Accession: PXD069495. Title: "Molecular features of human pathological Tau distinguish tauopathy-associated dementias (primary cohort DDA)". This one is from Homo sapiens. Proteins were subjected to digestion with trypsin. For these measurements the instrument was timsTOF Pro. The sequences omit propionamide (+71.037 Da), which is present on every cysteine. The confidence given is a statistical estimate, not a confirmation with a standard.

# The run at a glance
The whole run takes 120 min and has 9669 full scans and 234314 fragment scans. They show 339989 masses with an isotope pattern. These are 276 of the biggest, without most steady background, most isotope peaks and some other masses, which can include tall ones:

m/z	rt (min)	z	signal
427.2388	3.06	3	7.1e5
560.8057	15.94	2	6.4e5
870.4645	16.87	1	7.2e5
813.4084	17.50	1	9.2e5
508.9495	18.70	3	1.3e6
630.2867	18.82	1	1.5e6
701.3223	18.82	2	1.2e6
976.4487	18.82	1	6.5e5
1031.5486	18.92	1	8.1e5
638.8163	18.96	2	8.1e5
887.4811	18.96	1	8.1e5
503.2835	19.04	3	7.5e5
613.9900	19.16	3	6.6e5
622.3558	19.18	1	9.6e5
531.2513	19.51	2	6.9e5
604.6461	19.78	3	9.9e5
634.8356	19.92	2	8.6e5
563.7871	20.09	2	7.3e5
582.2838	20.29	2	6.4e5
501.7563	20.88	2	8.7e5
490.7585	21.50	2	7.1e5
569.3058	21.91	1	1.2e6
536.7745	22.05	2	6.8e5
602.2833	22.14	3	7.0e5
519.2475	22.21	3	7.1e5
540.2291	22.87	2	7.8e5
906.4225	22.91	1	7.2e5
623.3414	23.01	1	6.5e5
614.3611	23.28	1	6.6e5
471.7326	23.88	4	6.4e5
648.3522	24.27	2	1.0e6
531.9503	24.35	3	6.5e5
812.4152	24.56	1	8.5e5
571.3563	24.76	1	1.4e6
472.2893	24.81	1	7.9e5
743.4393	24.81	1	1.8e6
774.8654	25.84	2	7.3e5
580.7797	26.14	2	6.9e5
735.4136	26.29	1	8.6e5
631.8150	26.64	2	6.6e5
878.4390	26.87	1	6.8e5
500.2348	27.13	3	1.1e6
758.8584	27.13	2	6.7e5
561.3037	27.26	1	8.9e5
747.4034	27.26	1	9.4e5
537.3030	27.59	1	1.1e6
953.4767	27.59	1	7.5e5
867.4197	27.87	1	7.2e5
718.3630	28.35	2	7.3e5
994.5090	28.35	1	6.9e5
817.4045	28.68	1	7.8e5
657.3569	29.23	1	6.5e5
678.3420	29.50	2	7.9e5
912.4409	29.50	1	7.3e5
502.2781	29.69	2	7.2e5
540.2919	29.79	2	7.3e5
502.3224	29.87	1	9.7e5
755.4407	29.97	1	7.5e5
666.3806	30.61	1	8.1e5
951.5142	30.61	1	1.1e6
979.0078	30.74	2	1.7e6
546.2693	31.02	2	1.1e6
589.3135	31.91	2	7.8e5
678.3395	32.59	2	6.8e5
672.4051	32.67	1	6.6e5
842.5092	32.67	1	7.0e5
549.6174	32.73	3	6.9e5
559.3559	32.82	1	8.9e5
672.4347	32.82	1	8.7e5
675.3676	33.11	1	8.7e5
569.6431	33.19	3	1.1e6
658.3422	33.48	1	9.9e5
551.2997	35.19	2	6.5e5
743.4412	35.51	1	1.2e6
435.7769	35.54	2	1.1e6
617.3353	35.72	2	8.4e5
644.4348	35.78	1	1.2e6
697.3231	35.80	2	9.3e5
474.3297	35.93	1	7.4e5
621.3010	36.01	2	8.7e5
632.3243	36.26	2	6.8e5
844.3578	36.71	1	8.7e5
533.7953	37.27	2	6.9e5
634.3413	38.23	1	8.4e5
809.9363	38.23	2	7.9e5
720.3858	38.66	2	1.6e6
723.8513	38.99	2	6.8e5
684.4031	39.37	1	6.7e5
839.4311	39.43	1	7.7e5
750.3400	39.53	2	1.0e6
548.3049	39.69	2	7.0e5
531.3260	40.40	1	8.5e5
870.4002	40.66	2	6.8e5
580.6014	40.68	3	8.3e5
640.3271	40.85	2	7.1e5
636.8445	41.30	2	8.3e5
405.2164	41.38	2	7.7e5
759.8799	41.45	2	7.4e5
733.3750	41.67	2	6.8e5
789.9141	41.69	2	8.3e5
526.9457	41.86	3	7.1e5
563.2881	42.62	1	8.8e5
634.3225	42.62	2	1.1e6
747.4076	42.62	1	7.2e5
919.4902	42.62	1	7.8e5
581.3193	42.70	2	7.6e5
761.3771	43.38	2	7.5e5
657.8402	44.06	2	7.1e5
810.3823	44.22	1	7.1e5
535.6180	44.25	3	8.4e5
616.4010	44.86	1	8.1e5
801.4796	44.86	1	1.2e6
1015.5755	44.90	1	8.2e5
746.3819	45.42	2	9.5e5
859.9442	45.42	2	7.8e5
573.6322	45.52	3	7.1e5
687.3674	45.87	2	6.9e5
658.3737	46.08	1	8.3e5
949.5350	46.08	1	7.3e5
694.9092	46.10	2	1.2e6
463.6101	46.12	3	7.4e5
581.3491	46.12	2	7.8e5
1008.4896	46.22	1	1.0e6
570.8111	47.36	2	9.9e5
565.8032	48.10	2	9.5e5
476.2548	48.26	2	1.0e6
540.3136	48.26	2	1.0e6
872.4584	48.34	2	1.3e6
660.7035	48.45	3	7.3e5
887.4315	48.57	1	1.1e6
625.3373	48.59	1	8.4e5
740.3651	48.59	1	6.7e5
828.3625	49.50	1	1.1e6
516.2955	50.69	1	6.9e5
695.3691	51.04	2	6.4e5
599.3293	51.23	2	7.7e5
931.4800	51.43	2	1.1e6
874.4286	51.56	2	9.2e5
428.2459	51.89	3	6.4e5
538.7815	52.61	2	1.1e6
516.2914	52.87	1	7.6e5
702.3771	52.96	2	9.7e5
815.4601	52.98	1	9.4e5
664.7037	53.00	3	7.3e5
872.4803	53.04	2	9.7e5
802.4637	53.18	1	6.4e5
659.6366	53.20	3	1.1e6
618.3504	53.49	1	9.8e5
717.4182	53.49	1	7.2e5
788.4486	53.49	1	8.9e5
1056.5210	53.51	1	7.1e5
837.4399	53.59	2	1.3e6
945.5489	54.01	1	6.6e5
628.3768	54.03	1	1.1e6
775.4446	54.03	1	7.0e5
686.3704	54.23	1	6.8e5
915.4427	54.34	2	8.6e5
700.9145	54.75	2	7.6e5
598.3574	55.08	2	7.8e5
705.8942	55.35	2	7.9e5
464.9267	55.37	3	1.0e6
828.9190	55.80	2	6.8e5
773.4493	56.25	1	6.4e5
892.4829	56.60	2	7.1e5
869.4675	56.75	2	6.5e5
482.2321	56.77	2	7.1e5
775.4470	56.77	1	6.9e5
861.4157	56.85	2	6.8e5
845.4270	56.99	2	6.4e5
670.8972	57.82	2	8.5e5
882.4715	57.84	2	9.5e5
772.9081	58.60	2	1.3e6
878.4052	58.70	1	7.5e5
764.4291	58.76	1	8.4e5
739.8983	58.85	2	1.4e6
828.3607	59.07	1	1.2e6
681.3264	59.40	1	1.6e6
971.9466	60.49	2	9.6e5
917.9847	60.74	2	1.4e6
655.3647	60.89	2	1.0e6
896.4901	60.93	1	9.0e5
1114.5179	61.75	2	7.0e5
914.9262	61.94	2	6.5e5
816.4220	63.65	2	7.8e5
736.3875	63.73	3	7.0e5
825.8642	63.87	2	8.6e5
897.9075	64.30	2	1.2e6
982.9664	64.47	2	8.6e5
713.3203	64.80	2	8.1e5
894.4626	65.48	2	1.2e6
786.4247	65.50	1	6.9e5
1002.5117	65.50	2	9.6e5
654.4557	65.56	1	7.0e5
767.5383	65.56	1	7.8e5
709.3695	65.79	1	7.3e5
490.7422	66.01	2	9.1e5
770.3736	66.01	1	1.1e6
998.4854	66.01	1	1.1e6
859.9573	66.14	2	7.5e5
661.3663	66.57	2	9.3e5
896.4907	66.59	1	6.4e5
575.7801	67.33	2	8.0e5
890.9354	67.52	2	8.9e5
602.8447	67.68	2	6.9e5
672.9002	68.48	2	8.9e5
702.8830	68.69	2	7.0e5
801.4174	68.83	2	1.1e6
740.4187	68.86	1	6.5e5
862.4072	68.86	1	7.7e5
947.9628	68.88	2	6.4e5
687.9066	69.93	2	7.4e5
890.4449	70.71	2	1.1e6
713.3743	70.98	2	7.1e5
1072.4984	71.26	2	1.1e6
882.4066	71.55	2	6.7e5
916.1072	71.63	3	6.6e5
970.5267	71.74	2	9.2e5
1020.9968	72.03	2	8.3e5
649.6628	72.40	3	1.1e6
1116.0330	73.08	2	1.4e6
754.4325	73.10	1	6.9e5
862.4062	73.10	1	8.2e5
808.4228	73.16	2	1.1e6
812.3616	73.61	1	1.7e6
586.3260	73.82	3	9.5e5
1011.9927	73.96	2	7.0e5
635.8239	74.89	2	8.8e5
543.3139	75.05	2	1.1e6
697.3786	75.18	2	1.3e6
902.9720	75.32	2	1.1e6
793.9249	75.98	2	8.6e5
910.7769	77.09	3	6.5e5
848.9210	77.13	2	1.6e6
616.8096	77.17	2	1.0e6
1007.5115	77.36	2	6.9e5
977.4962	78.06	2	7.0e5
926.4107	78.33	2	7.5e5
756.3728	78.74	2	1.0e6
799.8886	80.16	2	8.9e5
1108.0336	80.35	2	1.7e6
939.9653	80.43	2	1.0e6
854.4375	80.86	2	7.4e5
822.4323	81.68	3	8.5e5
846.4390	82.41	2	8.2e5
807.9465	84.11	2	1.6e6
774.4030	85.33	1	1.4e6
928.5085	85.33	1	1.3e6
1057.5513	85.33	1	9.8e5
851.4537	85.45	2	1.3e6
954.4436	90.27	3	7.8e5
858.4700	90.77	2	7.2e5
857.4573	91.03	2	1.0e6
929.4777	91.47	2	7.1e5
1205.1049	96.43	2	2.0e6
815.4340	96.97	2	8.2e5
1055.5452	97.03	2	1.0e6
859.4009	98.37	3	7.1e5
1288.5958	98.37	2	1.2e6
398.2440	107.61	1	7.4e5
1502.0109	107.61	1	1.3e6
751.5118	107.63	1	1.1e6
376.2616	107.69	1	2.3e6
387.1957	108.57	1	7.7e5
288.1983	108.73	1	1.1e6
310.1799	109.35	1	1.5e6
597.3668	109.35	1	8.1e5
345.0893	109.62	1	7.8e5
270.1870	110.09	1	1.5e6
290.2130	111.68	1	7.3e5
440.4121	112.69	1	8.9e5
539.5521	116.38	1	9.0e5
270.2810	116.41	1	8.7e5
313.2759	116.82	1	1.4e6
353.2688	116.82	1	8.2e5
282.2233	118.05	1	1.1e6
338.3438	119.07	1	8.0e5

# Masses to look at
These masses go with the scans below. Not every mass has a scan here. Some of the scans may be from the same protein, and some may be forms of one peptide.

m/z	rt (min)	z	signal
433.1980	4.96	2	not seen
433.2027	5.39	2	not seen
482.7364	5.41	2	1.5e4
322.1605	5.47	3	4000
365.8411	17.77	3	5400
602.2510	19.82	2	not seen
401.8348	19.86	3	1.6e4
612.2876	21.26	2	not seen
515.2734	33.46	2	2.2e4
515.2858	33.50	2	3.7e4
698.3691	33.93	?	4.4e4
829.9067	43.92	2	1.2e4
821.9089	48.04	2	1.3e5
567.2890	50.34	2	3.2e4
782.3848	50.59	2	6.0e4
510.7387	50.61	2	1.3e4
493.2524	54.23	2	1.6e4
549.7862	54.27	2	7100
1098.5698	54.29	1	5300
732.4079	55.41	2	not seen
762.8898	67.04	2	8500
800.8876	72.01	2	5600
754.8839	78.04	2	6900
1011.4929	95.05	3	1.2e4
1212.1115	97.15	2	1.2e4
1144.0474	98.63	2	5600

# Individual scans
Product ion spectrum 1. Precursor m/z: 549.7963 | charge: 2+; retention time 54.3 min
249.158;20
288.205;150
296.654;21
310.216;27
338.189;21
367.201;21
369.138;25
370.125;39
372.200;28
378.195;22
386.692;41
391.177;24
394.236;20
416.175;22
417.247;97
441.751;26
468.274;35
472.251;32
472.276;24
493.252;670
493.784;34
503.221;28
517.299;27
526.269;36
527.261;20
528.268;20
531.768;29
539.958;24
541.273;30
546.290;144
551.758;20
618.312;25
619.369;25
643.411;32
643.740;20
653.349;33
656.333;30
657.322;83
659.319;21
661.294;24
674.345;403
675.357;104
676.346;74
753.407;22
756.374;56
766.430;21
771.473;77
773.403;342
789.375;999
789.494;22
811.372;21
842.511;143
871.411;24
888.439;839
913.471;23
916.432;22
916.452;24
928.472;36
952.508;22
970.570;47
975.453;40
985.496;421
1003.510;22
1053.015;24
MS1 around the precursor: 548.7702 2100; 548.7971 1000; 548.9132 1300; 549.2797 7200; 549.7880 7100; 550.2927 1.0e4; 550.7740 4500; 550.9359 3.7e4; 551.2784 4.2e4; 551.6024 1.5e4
Plausible peptides: {"IPVDQEELR": "99%"}
From: Cytoplasmic dynein 1 heavy chain 1 (DYNC1H1, Q14204)
Fragment annotation: 288.21 is y2 | 310.22 is b3 | 417.25 is y3 | 493.25 is y8^2+ | 546.29 is y4 | 656.33 is y5-18 | 657.32 is y5-17 | 674.35 is y5 | 789.38 is y6 | 871.41 is y7-17 | 888.44 is y7 | 985.50 is y8

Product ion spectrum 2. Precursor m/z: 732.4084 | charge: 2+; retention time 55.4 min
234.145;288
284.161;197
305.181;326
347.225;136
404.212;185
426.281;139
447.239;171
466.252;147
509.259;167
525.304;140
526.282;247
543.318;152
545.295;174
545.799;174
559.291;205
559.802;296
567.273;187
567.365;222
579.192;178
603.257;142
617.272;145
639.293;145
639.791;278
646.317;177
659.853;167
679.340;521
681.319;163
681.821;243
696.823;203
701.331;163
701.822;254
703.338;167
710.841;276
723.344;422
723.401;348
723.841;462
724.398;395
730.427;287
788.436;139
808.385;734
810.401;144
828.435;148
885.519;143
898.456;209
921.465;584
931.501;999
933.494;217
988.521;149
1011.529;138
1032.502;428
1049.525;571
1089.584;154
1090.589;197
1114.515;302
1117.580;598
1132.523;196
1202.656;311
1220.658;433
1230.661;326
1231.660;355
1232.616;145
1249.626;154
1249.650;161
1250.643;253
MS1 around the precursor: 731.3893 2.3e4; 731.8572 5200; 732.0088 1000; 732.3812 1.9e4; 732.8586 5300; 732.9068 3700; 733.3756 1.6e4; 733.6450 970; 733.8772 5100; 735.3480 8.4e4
Plausible peptides: {"SRPILYSNWLSK": "98%"}
From: Cytoplasmic dynein 1 heavy chain 1 (DYNC1H1, Q14204)
Fragment annotation: 234.15 is y2 | 347.23 is y3 | 466.25 is b8^2+ | 559.29 is b9^2+ | 567.37 is b5 | 723.40 is precursor-18^2+ | 730.43 is b6 | 931.50 is b8 | 1089.58 is a9 | 1090.59 is a9 M+1 | 1117.58 is b9 | 1202.66 is y10-18 | 1220.66 is y10 | 1230.66 is b10 | 1231.66 is b10 M+1

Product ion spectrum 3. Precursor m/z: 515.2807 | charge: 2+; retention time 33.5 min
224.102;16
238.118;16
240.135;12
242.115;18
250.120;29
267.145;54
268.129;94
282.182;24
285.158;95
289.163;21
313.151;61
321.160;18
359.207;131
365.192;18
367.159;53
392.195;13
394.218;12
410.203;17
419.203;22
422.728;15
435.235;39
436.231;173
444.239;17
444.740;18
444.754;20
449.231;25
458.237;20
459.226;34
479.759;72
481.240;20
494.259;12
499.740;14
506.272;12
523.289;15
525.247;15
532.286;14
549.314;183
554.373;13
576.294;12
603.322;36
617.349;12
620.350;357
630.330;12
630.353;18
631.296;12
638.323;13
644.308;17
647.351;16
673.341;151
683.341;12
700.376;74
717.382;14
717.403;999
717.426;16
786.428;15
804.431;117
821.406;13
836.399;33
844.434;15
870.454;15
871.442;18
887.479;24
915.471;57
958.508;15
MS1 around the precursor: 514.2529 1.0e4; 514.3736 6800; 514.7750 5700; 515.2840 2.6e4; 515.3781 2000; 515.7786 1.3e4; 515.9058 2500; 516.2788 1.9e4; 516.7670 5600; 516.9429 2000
Plausible peptides: {"AAT(-18.01)SPALFNR": "85%", "none of these": "15%"}
From: Cytoplasmic dynein 1 heavy chain 1 (DYNC1H1, Q14204)
Fragment annotation: 224.10 is int(AT(-18.01)S-18) | 242.12 is int(AT(-18.01)S) | 250.12 is int(T(-18.01)SP-18) | 268.13 is int(T(-18.01)SP) | 282.18 is int(PAL) | 285.16 is a4 | 289.16 is y2 | 313.15 is b4 | 359.21 is y6^2+ | 392.20 is b5-18 | 410.20 is b5 | 419.20 is y3-17 | 435.24 is y8-18^2+ | 436.23 is y3 | 444.24 is y8^2+ | 444.74 is y8^2+ M+1 | 479.76 is y9^2+ | 481.24 is b6 | 506.27 is precursor-18^2+ | 532.29 is y4-17 | 549.31 is y4 | 603.32 is y5-17 | 620.35 is y5 | 700.38 is y6-17 | 717.40 is y6 | 786.43 is y7-18 | 804.43 is y7 | 870.45 is y8-17 | 887.48 is y8 | 958.51 is y9

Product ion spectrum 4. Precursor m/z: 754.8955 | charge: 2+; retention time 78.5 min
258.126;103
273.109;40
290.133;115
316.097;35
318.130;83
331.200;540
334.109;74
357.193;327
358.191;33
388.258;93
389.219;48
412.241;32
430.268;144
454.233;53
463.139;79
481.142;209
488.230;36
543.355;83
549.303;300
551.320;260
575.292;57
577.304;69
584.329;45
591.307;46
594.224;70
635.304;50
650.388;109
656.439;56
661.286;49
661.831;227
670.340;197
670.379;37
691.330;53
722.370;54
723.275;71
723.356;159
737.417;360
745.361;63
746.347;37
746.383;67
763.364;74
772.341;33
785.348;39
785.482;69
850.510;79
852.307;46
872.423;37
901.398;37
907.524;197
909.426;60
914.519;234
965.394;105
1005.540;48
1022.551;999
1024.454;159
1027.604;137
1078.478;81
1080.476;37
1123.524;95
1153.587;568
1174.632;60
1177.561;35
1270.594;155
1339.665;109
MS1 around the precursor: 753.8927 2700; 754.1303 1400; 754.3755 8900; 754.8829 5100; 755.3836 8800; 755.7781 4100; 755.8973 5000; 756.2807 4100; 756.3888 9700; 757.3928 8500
Plausible peptides: {"VAWMNGLSVYQIK": "99%"}
From: Cytoplasmic dynein 1 heavy chain 1 (DYNC1H1, Q14204)
Fragment annotation: 357.19 is b3 | 388.26 is y3 | 488.23 is b4 | 551.32 is y4 | 650.39 is y5 | 737.42 is y6 | 746.38 is precursor-17^2+ | 850.51 is y7 | 907.52 is y8

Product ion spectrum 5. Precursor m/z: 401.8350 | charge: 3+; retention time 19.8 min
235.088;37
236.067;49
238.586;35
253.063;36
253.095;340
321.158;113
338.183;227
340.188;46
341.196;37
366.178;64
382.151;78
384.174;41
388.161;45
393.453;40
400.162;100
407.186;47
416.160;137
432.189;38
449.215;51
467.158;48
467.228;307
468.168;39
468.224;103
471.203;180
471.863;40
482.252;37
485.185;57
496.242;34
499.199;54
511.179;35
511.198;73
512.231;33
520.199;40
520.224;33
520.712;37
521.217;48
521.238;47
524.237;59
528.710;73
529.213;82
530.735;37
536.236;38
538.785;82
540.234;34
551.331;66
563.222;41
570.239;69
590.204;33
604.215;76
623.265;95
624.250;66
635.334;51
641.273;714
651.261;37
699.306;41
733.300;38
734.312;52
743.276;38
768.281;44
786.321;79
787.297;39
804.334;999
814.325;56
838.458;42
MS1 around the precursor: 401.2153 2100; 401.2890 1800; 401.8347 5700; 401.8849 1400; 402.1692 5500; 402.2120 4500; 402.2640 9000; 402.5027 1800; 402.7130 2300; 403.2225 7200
Plausible peptides: {"FDHYCEYR": "99%"}
From: Cytoplasmic dynein 1 heavy chain 1 (DYNC1H1, Q14204)
Fragment annotation: 253.10 is int(DH) | 321.16 is y2-17 | 338.18 is y2 | 382.15 is b3-18 | 400.16 is b3 | 416.16 is int(DHY) | 449.22 is y3-18 | 467.16 is int(YCE) | 467.23 is y3 | 471.20 is y6^2+ | 520.20 is y7-17^2+ | 528.71 is y7^2+ | 529.21 is y7^2+ M+1 | 563.22 is b4 | 590.20 is int(DHYC) | 604.22 is int(HYCE) | 623.27 is y4-18 | 624.25 is y4-17 | 641.27 is y4 | 786.32 is y5-18 | 787.30 is y5-17 | 804.33 is y5

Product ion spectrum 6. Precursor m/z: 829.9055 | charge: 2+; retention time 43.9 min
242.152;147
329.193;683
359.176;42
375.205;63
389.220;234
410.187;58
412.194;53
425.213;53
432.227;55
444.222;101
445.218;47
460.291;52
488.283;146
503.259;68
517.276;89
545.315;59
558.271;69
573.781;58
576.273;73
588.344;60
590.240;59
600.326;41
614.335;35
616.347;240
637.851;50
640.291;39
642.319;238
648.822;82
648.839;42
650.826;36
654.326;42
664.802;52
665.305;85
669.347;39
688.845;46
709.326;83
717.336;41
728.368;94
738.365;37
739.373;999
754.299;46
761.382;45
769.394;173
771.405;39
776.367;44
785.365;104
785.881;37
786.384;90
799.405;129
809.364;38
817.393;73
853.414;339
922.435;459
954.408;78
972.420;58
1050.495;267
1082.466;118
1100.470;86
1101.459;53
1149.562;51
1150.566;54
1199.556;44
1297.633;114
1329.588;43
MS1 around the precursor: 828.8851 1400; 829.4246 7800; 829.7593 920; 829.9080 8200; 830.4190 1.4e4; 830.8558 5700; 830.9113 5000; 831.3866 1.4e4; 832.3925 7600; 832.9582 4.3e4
Plausible peptides: none found

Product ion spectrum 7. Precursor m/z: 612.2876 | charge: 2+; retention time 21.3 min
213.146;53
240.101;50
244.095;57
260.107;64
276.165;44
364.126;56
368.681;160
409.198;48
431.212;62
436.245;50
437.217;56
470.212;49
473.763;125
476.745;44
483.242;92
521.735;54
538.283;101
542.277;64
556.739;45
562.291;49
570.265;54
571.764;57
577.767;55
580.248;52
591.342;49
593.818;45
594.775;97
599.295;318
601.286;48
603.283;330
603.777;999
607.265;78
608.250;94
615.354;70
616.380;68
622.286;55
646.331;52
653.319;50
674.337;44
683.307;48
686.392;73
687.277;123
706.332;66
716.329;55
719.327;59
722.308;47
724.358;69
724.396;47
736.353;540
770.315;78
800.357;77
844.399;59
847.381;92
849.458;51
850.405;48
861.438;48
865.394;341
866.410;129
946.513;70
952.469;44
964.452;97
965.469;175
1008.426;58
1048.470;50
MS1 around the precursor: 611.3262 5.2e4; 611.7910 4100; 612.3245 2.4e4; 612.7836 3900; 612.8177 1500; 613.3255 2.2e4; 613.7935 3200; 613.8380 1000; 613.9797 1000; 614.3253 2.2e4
Plausible peptides: {"QMVEHGGFYR": "99%"}
From: Cytoplasmic dynein 1 heavy chain 1 (DYNC1H1, Q14204)
Fragment annotation: 260.11 is b2 | 368.68 is y6^2+ | 470.21 is b4-18 | 542.28 is y4 | 599.30 is y5 | 603.28 is precursor-18^2+ | 603.78 is precursor-17^2+ | 607.27 is b5-18 | 608.25 is b5-17 | 719.33 is y6-17 | 736.35 is y6 | 847.38 is y7-18 | 865.39 is y7 | 964.45 is y8

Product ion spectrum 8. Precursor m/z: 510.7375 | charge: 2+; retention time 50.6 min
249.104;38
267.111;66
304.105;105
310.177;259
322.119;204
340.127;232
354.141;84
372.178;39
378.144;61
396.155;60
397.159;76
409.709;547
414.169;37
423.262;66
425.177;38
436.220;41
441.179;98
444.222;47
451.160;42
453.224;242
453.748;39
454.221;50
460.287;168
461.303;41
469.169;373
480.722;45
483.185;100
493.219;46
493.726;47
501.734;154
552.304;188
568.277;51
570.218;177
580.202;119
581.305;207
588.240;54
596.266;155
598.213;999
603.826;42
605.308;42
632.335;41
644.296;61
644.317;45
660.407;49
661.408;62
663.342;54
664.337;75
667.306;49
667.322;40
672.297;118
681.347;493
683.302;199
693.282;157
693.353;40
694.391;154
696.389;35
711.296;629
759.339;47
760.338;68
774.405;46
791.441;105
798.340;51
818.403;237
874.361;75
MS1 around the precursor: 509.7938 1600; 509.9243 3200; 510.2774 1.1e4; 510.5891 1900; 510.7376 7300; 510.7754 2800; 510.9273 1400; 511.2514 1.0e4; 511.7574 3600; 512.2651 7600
Plausible peptides: {"DSHEELYK": "99%"}
From: Cytoplasmic dynein 1 heavy chain 1 (DYNC1H1, Q14204)
Fragment annotation: 267.11 is int(HE) | 310.18 is y2 | 322.12 is b3-18 | 340.13 is b3 | 354.14 is int(SHE) | 372.18 is int(EEL) | 378.14 is int(HEE-18) | 396.16 is int(HEE) | 409.71 is y6^2+ | 423.26 is y3 | 444.22 is y7-18^2+ | 451.16 is b4-18 | 453.22 is y7^2+ | 469.17 is b4 | 483.19 is int(SHEE) | 501.73 is precursor-18^2+ | 552.30 is y4 | 570.22 is a5 | 580.20 is b5-18 | 598.21 is b5 | 663.34 is y5-18 | 681.35 is y5 | 683.30 is a6 | 693.28 is b6-18 | 711.30 is b6 | 818.40 is y6 | 874.36 is b7

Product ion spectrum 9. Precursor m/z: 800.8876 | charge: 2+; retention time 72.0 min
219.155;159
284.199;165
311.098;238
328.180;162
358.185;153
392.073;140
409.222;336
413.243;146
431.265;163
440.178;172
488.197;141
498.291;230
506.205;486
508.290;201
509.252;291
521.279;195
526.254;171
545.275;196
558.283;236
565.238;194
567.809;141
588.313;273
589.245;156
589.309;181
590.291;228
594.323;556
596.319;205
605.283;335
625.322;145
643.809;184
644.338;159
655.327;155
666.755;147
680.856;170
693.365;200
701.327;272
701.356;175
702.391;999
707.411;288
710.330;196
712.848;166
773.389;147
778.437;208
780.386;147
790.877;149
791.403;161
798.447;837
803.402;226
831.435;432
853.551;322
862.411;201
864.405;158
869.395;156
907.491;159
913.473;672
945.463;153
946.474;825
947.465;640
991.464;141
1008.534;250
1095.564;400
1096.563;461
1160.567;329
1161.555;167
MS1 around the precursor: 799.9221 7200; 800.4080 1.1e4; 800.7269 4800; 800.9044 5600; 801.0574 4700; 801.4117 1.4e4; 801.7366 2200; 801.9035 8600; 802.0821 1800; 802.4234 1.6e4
Plausible peptides: {"FGDWSTEALYQVGK": "99%"}
From: Cytoplasmic dynein 1 heavy chain 1 (DYNC1H1, Q14204)
Fragment annotation: 431.27 is y4 | 488.20 is b4-18 | 506.21 is b4 | 594.32 is y5 | 707.41 is y6 | 778.44 is y7 | 907.49 is y8 | 1008.53 is y9 | 1095.56 is y10 | 1096.56 is y10 M+1

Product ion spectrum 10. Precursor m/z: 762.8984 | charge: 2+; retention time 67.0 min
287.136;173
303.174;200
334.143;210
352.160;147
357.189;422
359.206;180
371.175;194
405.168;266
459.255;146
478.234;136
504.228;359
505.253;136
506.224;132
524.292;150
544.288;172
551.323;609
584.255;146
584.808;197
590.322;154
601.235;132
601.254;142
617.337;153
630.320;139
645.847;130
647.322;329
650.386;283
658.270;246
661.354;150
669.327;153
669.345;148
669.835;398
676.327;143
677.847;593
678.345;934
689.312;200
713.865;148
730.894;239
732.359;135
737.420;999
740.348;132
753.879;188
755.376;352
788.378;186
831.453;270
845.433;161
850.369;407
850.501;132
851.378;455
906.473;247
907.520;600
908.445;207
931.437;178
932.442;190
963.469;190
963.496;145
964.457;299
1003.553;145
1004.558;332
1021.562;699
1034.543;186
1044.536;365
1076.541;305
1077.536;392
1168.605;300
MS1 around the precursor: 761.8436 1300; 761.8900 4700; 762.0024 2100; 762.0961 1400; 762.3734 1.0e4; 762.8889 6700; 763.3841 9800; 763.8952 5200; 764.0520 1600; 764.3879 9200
Against scan 4, the neutral mass is about 16.01 Da heavier. The peaks in common include scan 4's b3, y4, y5, y6, y7 and y8. Shifted by that mass: scan 4's b4 to 504.23.
Plausible peptides: {"VAWM(+15.99)NGLSVYQIK": "99%"}
From: Cytoplasmic dynein 1 heavy chain 1 (DYNC1H1, Q14204)
Fragment annotation: 357.19 is b3 | 504.23 is b4 | 551.32 is y4 | 584.81 is y10^2+ | 601.24 is b5-17 | 645.85 is y11-64^2+ | 650.39 is y5 | 658.27 is b6-17 | 669.33 is y11-17^2+ | 677.85 is y11^2+ | 678.35 is y11^2+ M+1 | 737.42 is y6 | 753.88 is precursor-18^2+ | 788.38 is b7 | 850.50 is y7 | 907.52 is y8 | 1003.55 is y9-18 | 1004.56 is y9-17 | 1021.56 is y9 | 1168.61 is y10

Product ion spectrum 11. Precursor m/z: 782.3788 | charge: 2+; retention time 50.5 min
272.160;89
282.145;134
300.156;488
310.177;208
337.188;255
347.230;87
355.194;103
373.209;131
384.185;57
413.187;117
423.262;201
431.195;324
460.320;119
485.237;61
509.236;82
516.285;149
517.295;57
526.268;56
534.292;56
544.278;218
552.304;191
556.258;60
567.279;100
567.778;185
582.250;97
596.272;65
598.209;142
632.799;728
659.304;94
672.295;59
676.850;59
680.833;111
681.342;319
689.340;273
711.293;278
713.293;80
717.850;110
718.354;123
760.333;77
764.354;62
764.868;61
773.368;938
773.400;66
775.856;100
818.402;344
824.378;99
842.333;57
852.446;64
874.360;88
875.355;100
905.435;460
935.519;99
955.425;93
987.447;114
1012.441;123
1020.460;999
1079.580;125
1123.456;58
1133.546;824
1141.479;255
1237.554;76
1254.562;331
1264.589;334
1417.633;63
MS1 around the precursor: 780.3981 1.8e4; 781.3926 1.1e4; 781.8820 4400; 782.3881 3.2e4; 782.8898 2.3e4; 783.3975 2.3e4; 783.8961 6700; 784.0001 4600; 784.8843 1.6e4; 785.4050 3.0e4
Relative to scan 8, the neutral mass is about 543.28 Da heavier. The two peak together, so the shorter may have broken off the longer in the ion source. Recurring here: scan 8's y2, y3, y4, y5 and y6. Moved by the same mass: scan 8's b4 to 1012.44 (b9 here), b5 to 1141.48 (b10 here), b6 to 1254.56 (b11 here), b7 to 1417.63 (b12 here).
Plausible peptides: {"EGLMLDSHEELYK": "99%"}
From: Cytoplasmic dynein 1 heavy chain 1 (DYNC1H1, Q14204)
Fragment annotation: 272.16 is a3 | 282.15 is b3-18 | 300.16 is b3 | 310.18 is y2 | 413.19 is b4-18 | 423.26 is y3 | 431.20 is b4 | 509.24 is int(HEEL) | 516.29 is a5 | 526.27 is b5-18 | 534.29 is y4-18 | 544.28 is b5 | 552.30 is y4 | 567.28 is y9^2+ | 632.80 is y10^2+ | 659.30 is b6 | 680.83 is y11-17^2+ | 681.34 is y5 | 689.34 is y11^2+ | 717.85 is y12^2+ | 718.35 is y12^2+ M+1 | 773.37 is precursor-18^2+ | 818.40 is y6 | 905.44 is y7 | 1012.44 is b9 | 1020.46 is y8 | 1123.46 is b10-18 | 1133.55 is y9 | 1141.48 is b10 | 1254.56 is b11 | 1264.59 is y10 | 1417.63 is b12

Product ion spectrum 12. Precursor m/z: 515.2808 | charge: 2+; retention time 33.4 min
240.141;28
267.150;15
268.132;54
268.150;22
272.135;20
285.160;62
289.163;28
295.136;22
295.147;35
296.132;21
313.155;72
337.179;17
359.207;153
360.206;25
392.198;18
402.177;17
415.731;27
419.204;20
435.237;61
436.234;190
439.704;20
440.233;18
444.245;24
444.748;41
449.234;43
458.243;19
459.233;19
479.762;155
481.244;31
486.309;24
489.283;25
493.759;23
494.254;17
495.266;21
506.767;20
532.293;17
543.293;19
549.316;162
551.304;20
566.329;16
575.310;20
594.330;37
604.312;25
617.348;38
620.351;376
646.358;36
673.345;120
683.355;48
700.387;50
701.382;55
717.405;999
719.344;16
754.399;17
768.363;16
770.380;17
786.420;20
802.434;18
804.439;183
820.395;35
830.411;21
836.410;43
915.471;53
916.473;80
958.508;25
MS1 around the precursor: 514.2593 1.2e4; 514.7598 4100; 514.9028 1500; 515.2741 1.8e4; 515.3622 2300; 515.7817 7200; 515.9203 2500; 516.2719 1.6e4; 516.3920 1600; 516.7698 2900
The same precursor as scan 3 and at about the same time. The peaks in common include scan 3's y4, y5, y6, y6^2+, y7, y8^2+, y9 and y9^2+.
Plausible peptides: {"AAT(-18.01)SPALFNR": "90%"}
From: Cytoplasmic dynein 1 heavy chain 1 (DYNC1H1, Q14204)
Fragment annotation: 268.13 is int(T(-18.01)SP) | 272.14 is y2-17 | 289.16 is y2 | 295.14 is b4-18 | 313.16 is b4 | 359.21 is y6^2+ | 392.20 is b5-18 | 419.20 is y3-17 | 435.24 is y8-18^2+ | 436.23 is y3 | 444.25 is y8^2+ | 479.76 is y9^2+ | 481.24 is b6 | 506.77 is precursor-17^2+ | 532.29 is y4-17 | 543.29 is int(PALFN) | 549.32 is y4 | 566.33 is a7 | 594.33 is b7 | 620.35 is y5 | 700.39 is y6-17 | 717.41 is y6 | 786.42 is y7-18 | 804.44 is y7 | 958.51 is y9

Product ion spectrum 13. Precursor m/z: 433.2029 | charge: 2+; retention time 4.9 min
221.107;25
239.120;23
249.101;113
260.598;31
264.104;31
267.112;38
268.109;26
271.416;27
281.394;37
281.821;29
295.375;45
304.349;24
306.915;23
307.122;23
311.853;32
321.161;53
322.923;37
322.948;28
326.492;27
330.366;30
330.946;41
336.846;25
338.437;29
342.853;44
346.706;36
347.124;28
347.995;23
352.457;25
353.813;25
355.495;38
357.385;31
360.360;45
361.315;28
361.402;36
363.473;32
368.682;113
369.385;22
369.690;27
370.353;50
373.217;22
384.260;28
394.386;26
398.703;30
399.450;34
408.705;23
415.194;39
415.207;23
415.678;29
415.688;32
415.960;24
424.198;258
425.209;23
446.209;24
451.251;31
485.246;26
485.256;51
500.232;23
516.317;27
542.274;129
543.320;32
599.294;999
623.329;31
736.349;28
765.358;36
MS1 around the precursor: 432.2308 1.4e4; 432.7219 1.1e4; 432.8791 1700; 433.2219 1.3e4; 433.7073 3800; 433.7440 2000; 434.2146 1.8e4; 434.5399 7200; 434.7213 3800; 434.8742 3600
Relative to scan 7, this peptide measures about 358.17 Da lighter. Recurring here: that scan's y4, y5, y6 and y6^2+.
Plausible peptides: {"EHGGFYR": "90%"}
From: Cytoplasmic dynein 1 heavy chain 1 (DYNC1H1, Q14204)
Fragment annotation: 249.10 is b2-18 | 267.11 is b2 | 321.16 is y2-17 | 368.68 is y6^2+ | 424.20 is precursor-18^2+ | 485.25 is y3 | 542.27 is y4 | 599.29 is y5 | 736.35 is y6

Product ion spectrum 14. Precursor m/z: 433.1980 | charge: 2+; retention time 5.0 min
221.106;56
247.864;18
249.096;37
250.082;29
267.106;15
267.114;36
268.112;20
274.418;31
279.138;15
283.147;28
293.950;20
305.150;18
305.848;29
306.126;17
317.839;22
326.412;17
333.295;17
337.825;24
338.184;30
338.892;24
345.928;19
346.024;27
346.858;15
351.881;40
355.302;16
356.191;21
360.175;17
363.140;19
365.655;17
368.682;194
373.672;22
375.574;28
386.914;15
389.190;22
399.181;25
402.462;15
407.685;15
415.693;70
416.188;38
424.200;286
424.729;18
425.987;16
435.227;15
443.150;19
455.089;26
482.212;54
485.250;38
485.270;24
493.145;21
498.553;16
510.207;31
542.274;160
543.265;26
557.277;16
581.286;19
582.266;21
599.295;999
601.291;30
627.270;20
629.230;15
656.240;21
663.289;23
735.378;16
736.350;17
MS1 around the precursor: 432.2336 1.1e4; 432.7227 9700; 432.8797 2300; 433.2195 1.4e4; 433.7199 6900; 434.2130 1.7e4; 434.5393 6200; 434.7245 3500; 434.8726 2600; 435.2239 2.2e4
Same precursor as scan 13 and at about the same time. Shared peaks include that scan's b2, y3, y4, y5, y6 and y6^2+.
Plausible peptides: {"EHGGFYR": "98%"}
From: Cytoplasmic dynein 1 heavy chain 1 (DYNC1H1, Q14204)
Fragment annotation: 249.10 is b2-18 | 267.11 is b2 | 306.13 is b3-18 | 338.18 is y2 | 363.14 is b4-18 | 368.68 is y6^2+ | 399.18 is int(HGGF) | 424.20 is precursor-18^2+ | 485.25 is y3 | 510.21 is b5-18 | 542.27 is y4 | 582.27 is y5-17 | 599.30 is y5 | 736.35 is y6

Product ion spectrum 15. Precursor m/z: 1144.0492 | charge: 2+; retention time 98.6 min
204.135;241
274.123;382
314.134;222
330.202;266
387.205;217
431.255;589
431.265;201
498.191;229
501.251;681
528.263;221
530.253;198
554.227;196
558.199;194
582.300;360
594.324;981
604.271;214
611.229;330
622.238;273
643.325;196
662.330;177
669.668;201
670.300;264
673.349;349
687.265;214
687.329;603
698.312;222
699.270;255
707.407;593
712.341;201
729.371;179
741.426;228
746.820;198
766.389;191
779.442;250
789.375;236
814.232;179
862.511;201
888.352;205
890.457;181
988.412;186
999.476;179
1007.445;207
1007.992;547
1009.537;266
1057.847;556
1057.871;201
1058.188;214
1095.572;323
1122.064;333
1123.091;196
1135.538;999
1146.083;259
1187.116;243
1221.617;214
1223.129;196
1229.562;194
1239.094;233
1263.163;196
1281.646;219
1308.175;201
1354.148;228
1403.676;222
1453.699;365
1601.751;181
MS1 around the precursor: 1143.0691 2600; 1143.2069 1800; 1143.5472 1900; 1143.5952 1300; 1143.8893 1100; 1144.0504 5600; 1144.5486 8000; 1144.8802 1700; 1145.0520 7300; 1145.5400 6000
Against scan 9, this peptide measures about 686.32 Da heavier. Shared peaks include that scan's y4, y5, y6 and y10.
Plausible peptides: {"CVLNWFGDWSTEALYQVGK": "99%"}
From: Cytoplasmic dynein 1 heavy chain 1 (DYNC1H1, Q14204)
Fragment annotation: 204.14 is y2 | 274.12 is b2 | 387.21 is b3 | 431.27 is y4 | 501.25 is b4 | 594.32 is y5 | 670.30 is b5-17 | 687.33 is b5 | 707.41 is y6 | 890.46 is y8-17 | 1095.57 is y10 | 1135.54 is precursor-17^2+ | 1281.65 is y11 | 1453.70 is y13

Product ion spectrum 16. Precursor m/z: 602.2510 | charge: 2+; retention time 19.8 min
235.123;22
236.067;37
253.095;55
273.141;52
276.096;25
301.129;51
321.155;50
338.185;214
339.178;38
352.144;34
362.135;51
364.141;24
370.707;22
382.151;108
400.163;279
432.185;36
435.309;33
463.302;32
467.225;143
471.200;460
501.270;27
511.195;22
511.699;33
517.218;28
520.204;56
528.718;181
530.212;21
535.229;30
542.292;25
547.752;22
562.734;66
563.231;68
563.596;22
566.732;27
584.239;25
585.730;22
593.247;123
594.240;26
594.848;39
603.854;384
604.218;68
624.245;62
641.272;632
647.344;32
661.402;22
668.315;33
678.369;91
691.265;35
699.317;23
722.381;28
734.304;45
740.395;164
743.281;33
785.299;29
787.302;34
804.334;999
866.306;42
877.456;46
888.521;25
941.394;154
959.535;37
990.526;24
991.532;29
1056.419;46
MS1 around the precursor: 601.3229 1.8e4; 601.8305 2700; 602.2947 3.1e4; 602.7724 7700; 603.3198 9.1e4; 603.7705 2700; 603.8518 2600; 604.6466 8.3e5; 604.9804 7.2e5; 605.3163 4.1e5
Same neutral mass as scan 5, at another charge and at about the same time. The peaks in common include that scan's b3, b4, y2, y3, y4, y5, y6^2+ and y7^2+.
Plausible peptides: {"FDHYCEYR": "99%"}
From: Cytoplasmic dynein 1 heavy chain 1 (DYNC1H1, Q14204)
Fragment annotation: 253.10 is int(DH) | 301.13 is int(HY) | 321.16 is y2-17 | 338.19 is y2 | 382.15 is b3-18 | 400.16 is b3 | 467.23 is y3 | 471.20 is y6^2+ | 520.20 is y7-17^2+ | 528.72 is y7^2+ | 535.23 is a4 | 563.23 is b4 | 593.25 is precursor-18^2+ | 604.22 is int(HYCE) | 624.25 is y4-17 | 641.27 is y4 | 787.30 is y5-17 | 804.33 is y5 | 866.31 is b6 | 941.39 is y6 | 1056.42 is y7

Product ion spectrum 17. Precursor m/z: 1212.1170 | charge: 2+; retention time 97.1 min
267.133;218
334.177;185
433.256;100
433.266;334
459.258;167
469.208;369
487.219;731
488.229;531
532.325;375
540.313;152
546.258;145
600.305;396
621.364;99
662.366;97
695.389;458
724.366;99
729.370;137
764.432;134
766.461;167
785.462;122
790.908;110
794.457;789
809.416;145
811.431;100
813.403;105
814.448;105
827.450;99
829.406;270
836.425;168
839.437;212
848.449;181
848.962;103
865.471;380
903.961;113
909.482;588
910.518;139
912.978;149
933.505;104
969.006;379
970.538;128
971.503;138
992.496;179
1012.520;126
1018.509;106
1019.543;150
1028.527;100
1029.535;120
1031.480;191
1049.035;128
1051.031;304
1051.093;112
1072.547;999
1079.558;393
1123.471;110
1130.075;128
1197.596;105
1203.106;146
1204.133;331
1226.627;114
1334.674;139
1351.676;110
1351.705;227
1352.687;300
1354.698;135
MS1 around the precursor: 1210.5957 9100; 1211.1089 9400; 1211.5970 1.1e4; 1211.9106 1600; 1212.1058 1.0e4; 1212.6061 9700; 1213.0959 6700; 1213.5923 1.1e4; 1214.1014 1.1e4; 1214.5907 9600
Plausible peptides: {"HVPVVYVDYPGPASLTQIYGTF": "99%"}
From: Cytoplasmic dynein 1 heavy chain 1 (DYNC1H1, Q14204)
Fragment annotation: 267.13 is y2 | 334.18 is int(IYG) | 433.26 is b4 | 459.26 is int(PVVY) | 469.21 is y4-18 | 487.22 is y4 | 532.33 is b5 | 600.31 is y5 | 695.39 is b6 | 766.46 is a7 | 794.46 is b7 | 829.41 is y7 | 839.44 is b16-18^2+ | 848.45 is b16^2+ | 903.96 is b17-17^2+ | 909.48 is b8 | 969.01 is b18^2+ | 1029.54 is y9 | 1072.55 is b9 | 1197.60 is y11 | 1203.11 is precursor-18^2+ | 1226.63 is b11 | 1334.67 is y13-17 | 1351.68 is y13

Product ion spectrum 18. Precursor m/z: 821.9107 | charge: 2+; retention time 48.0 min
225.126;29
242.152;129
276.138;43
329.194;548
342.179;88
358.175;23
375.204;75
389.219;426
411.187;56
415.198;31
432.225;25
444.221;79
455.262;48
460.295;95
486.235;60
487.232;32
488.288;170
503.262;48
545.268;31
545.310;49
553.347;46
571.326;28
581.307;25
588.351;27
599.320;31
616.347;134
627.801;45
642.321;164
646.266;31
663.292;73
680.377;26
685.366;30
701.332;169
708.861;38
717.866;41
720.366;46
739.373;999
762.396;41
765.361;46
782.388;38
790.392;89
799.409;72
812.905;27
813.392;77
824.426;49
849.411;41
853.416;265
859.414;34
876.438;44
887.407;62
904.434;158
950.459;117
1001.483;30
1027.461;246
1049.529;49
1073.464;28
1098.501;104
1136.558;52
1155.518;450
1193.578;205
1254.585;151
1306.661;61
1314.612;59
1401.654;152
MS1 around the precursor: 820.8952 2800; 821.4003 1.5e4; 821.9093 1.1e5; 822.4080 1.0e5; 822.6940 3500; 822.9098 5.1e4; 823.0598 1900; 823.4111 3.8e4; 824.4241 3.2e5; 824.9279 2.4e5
Plausible peptides: {"IQFVGACNPPTDPGR": "99%"}
From: Cytoplasmic dynein 1 heavy chain 1 (DYNC1H1, Q14204)
Fragment annotation: 225.13 is b2-17 | 242.15 is b2 | 329.19 is y3 | 375.20 is int(QFV) | 389.22 is b3 | 411.19 is int(PPTD) | 432.23 is int(QFVG) | 444.22 is y4 | 460.30 is a4 | 488.29 is b4 | 545.27 is y5 | 545.31 is b5 | 588.35 is a6 | 599.32 is b6-17 | 616.35 is b6 | 627.80 is y12^2+ | 642.32 is y6 | 701.33 is y13^2+ | 739.37 is y7 | 762.40 is a7 | 765.36 is y14^2+ | 790.39 is b7 | 812.91 is precursor-18^2+ | 813.39 is precursor-17^2+ | 853.42 is y8 | 876.44 is a8 | 887.41 is b8-17 | 904.43 is b8 | 1001.48 is b9 | 1027.46 is y9 | 1098.50 is y10 | 1155.52 is y11 | 1254.59 is y12 | 1314.61 is b12 | 1401.65 is y13

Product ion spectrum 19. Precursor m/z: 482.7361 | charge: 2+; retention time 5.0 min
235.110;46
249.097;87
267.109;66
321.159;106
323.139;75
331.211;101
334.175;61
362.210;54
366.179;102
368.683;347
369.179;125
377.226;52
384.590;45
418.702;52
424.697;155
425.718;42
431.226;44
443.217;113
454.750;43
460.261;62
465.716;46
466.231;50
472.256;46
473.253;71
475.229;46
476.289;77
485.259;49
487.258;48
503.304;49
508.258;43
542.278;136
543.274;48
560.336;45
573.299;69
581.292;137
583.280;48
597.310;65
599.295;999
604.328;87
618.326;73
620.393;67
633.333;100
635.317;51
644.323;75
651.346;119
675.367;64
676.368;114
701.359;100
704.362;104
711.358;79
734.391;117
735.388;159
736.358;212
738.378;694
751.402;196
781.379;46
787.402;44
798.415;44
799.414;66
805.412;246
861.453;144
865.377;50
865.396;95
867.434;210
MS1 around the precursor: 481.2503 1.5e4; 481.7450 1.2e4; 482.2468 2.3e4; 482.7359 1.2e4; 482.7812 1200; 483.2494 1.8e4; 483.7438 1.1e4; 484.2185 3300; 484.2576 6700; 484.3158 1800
Against scan 13, the neutral mass is about 99.07 Da heavier. Shared peaks include that scan's y4, y5, y6 and y6^2+. Moved by the same mass: scan 13's b2 to 366.18 (b3 here).
Plausible peptides: {"VEHGGFYR": "99%"}
From: Cytoplasmic dynein 1 heavy chain 1 (DYNC1H1, Q14204)
Fragment annotation: 321.16 is y2-17 | 366.18 is b3 | 368.68 is y6^2+ | 424.70 is y7-17^2+ | 485.26 is y3 | 542.28 is y4 | 599.30 is y5 | 736.36 is y6 | 865.40 is y7

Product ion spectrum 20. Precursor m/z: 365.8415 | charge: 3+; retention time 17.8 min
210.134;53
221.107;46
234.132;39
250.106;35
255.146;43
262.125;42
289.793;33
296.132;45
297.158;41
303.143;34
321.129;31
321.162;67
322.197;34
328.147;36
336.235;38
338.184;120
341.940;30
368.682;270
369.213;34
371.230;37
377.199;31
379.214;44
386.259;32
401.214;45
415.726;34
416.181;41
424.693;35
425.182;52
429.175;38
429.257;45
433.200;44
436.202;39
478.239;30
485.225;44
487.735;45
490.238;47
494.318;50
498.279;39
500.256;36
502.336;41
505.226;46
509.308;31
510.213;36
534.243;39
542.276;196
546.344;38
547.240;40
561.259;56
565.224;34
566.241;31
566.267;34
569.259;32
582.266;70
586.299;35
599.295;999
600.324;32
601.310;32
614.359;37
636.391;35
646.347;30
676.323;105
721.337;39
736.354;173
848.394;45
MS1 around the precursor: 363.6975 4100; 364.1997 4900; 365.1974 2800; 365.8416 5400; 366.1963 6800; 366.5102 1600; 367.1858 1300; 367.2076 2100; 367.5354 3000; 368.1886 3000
Relative to scan 7, this peptide measures about 128.06 Da lighter. Recurring here: that scan's y4, y5, y6 and y6^2+.
Plausible peptides: {"MVEHGGFYR": "99%"}
From: Cytoplasmic dynein 1 heavy chain 1 (DYNC1H1, Q14204)
Fragment annotation: 338.18 is y2 | 368.68 is y6^2+ | 424.69 is y7-17^2+ | 425.18 is int(GGFY) | 433.20 is y7^2+ | 542.28 is y4 | 582.27 is y5-17 | 599.30 is y5 | 736.35 is y6

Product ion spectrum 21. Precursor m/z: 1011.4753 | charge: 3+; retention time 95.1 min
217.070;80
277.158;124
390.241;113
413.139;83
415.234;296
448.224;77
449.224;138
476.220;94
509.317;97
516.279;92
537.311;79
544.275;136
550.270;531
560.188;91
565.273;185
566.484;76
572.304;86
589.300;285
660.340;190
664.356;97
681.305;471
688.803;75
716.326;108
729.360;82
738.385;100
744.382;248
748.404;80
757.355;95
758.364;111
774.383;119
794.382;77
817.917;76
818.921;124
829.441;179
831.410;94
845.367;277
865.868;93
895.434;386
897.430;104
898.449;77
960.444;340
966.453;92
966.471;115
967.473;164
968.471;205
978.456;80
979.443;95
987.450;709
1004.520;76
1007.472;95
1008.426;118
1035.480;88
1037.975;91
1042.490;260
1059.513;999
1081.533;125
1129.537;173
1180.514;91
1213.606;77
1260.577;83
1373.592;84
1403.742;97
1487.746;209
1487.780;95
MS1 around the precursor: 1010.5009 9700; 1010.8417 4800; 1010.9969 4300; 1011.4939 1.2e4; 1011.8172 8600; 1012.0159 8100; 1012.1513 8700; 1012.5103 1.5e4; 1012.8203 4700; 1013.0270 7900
Plausible peptides: {"M(+15.99)NTLLANGEVPGLFEGDEYATLMTQCK": "99%"}
From: Cytoplasmic dynein 1 heavy chain 1 (DYNC1H1, Q14204)
Fragment annotation: 415.23 is int(PGLF) | 448.22 is y7^2+ | 449.22 is y3 | 476.22 is b4 | 544.28 is int(PGLFE) | 550.27 is y4 | 565.27 is y9^2+ | 589.30 is b5 | 660.34 is b6 | 681.31 is y5 | 757.36 is b7-17 | 774.38 is b7 | 794.38 is y6 | 831.41 is b8 | 845.37 is y14-17^2+ | 895.43 is y7 | 960.44 is b9 | 966.47 is y8 | 978.46 is y17-18^2+ | 987.45 is y17^2+ | 1042.49 is b10-17 | 1059.51 is b10 | 1129.54 is y9 | 1213.61 is b12 | 1373.59 is y11

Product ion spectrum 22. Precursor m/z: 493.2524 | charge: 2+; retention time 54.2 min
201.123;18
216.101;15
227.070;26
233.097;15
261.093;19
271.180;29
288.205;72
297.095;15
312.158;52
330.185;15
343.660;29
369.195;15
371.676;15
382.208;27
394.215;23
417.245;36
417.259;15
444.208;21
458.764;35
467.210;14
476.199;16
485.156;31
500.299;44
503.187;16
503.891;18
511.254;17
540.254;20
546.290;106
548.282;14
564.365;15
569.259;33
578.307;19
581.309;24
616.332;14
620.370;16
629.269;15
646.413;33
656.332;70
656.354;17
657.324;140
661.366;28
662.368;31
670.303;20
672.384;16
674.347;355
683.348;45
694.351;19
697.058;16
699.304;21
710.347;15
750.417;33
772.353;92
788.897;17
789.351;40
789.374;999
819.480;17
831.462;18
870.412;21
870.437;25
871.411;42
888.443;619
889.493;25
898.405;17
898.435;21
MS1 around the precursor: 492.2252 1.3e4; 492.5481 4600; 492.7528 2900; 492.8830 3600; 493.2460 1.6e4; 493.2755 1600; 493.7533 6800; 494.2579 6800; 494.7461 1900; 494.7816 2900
Against scan 1, the neutral mass is about 113.09 Da lighter. Recurring here: that scan's y2, y3, y4, y5, y6 and y7.
Plausible peptides: {"PVDQEELR": "99%"}
From: Cytoplasmic dynein 1 heavy chain 1 (DYNC1H1, Q14204)
Fragment annotation: 271.18 is y2-17 | 288.21 is y2 | 312.16 is b3 | 417.25 is y3 | 546.29 is y4 | 569.26 is b5 | 656.33 is y5-18 | 657.32 is y5-17 | 674.35 is y5 | 772.35 is y6-17 | 789.37 is y6 | 870.44 is y7-18 | 871.41 is y7-17 | 888.44 is y7

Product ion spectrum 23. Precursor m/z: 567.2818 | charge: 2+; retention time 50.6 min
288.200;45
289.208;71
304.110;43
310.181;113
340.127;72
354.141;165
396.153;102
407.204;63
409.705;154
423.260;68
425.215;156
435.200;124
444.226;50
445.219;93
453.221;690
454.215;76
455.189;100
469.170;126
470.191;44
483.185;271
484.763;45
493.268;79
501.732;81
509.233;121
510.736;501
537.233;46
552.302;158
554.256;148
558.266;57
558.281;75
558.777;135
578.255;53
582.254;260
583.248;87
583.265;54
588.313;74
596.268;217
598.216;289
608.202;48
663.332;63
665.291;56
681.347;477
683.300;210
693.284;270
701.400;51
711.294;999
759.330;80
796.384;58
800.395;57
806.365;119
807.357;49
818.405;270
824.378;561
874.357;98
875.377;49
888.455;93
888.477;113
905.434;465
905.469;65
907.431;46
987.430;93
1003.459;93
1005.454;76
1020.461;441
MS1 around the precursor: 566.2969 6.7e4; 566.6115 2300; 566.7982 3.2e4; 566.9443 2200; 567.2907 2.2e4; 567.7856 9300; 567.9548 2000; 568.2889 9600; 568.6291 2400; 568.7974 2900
Against scan 8, the neutral mass is about 113.09 Da heavier. Shared peaks include scan 8's y3, y4, y5, y6, y6^2+ and y7^2+. Shifted by that mass: scan 8's b4 to 582.25 (b5 here), b5 to 711.29 (b6 here), b6 to 824.38 (b7 here), b7 to 987.43 (b8 here).
Plausible peptides: {"LDSHEELYK": "99%"}
From: Cytoplasmic dynein 1 heavy chain 1 (DYNC1H1, Q14204)
Fragment annotation: 340.13 is int(DSH) | 354.14 is int(SHE) | 396.15 is int(HEE) | 409.71 is y6^2+ | 423.26 is y3 | 435.20 is b4-18 | 453.22 is y7^2+ | 469.17 is int(DSHE) | 483.19 is int(SHEE) | 501.73 is y8-18^2+ | 509.23 is int(HEEL) | 510.74 is y8^2+ | 552.30 is y4 | 554.26 is a5 | 558.27 is precursor-18^2+ | 582.25 is b5 | 663.33 is y5-18 | 681.35 is y5 | 683.30 is a6 | 693.28 is b6-18 | 711.29 is b6 | 796.38 is a7 | 800.40 is y6-18 | 806.37 is b7-18 | 818.41 is y6 | 824.38 is b7 | 905.43 is y7 | 987.43 is b8 | 1020.46 is y8

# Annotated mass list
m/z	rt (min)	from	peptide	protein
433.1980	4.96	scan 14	EHGGFYR	DYNC1H1
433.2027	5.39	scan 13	EHGGFYR	DYNC1H1
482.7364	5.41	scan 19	VEHGGFYR	DYNC1H1
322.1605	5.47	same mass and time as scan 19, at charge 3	VEHGGFYR	DYNC1H1
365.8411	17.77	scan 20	MVEHGGFYR	DYNC1H1
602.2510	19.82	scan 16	FDHYCEYR	DYNC1H1
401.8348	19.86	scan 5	FDHYCEYR	DYNC1H1
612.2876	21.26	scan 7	QMVEHGGFYR	DYNC1H1
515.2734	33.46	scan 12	AAT(-18.01)SPALFNR	DYNC1H1
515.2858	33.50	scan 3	AAT(-18.01)SPALFNR	DYNC1H1
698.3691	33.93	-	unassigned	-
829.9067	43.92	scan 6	unassigned	-
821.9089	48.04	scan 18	IQFVGACNPPTDPGR	DYNC1H1
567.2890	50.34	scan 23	LDSHEELYK	DYNC1H1
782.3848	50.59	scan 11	EGLMLDSHEELYK	DYNC1H1
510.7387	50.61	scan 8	DSHEELYK	DYNC1H1
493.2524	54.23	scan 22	PVDQEELR	DYNC1H1
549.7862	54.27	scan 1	IPVDQEELR	DYNC1H1
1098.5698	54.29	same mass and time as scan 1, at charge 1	IPVDQEELR	DYNC1H1
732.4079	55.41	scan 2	SRPILYSNWLSK	DYNC1H1
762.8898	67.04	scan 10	VAWM(+15.99)NGLSVYQIK	DYNC1H1
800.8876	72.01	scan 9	FGDWSTEALYQVGK	DYNC1H1
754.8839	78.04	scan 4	VAWMNGLSVYQIK	DYNC1H1
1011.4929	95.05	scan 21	M(+15.99)NTLLANGEVPGLFEGDEYATLMTQCK	DYNC1H1
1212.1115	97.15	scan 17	HVPVVYVDYPGPASLTQIYGTF	DYNC1H1
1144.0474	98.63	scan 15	CVLNWFGDWSTEALYQVGK	DYNC1H1

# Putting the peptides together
- Scans 1, 2, 3, 4, 5, 7, 8, 9, 10, 11, 12, 13, 14, 15, 16, 17, 18, 19, 20, 21, 22 and 23: 18 peptides of Cytoplasmic dynein 1 heavy chain 1 (DYNC1H1, Q14204). These scans cover residues 2635-2642, 2685-2694, 2706-2720, 2730-2751, 2868-2879, 2882-2890, 2950-2962, 3008-3034, 3040-3052 and 3079-3107 of its 4646 residues.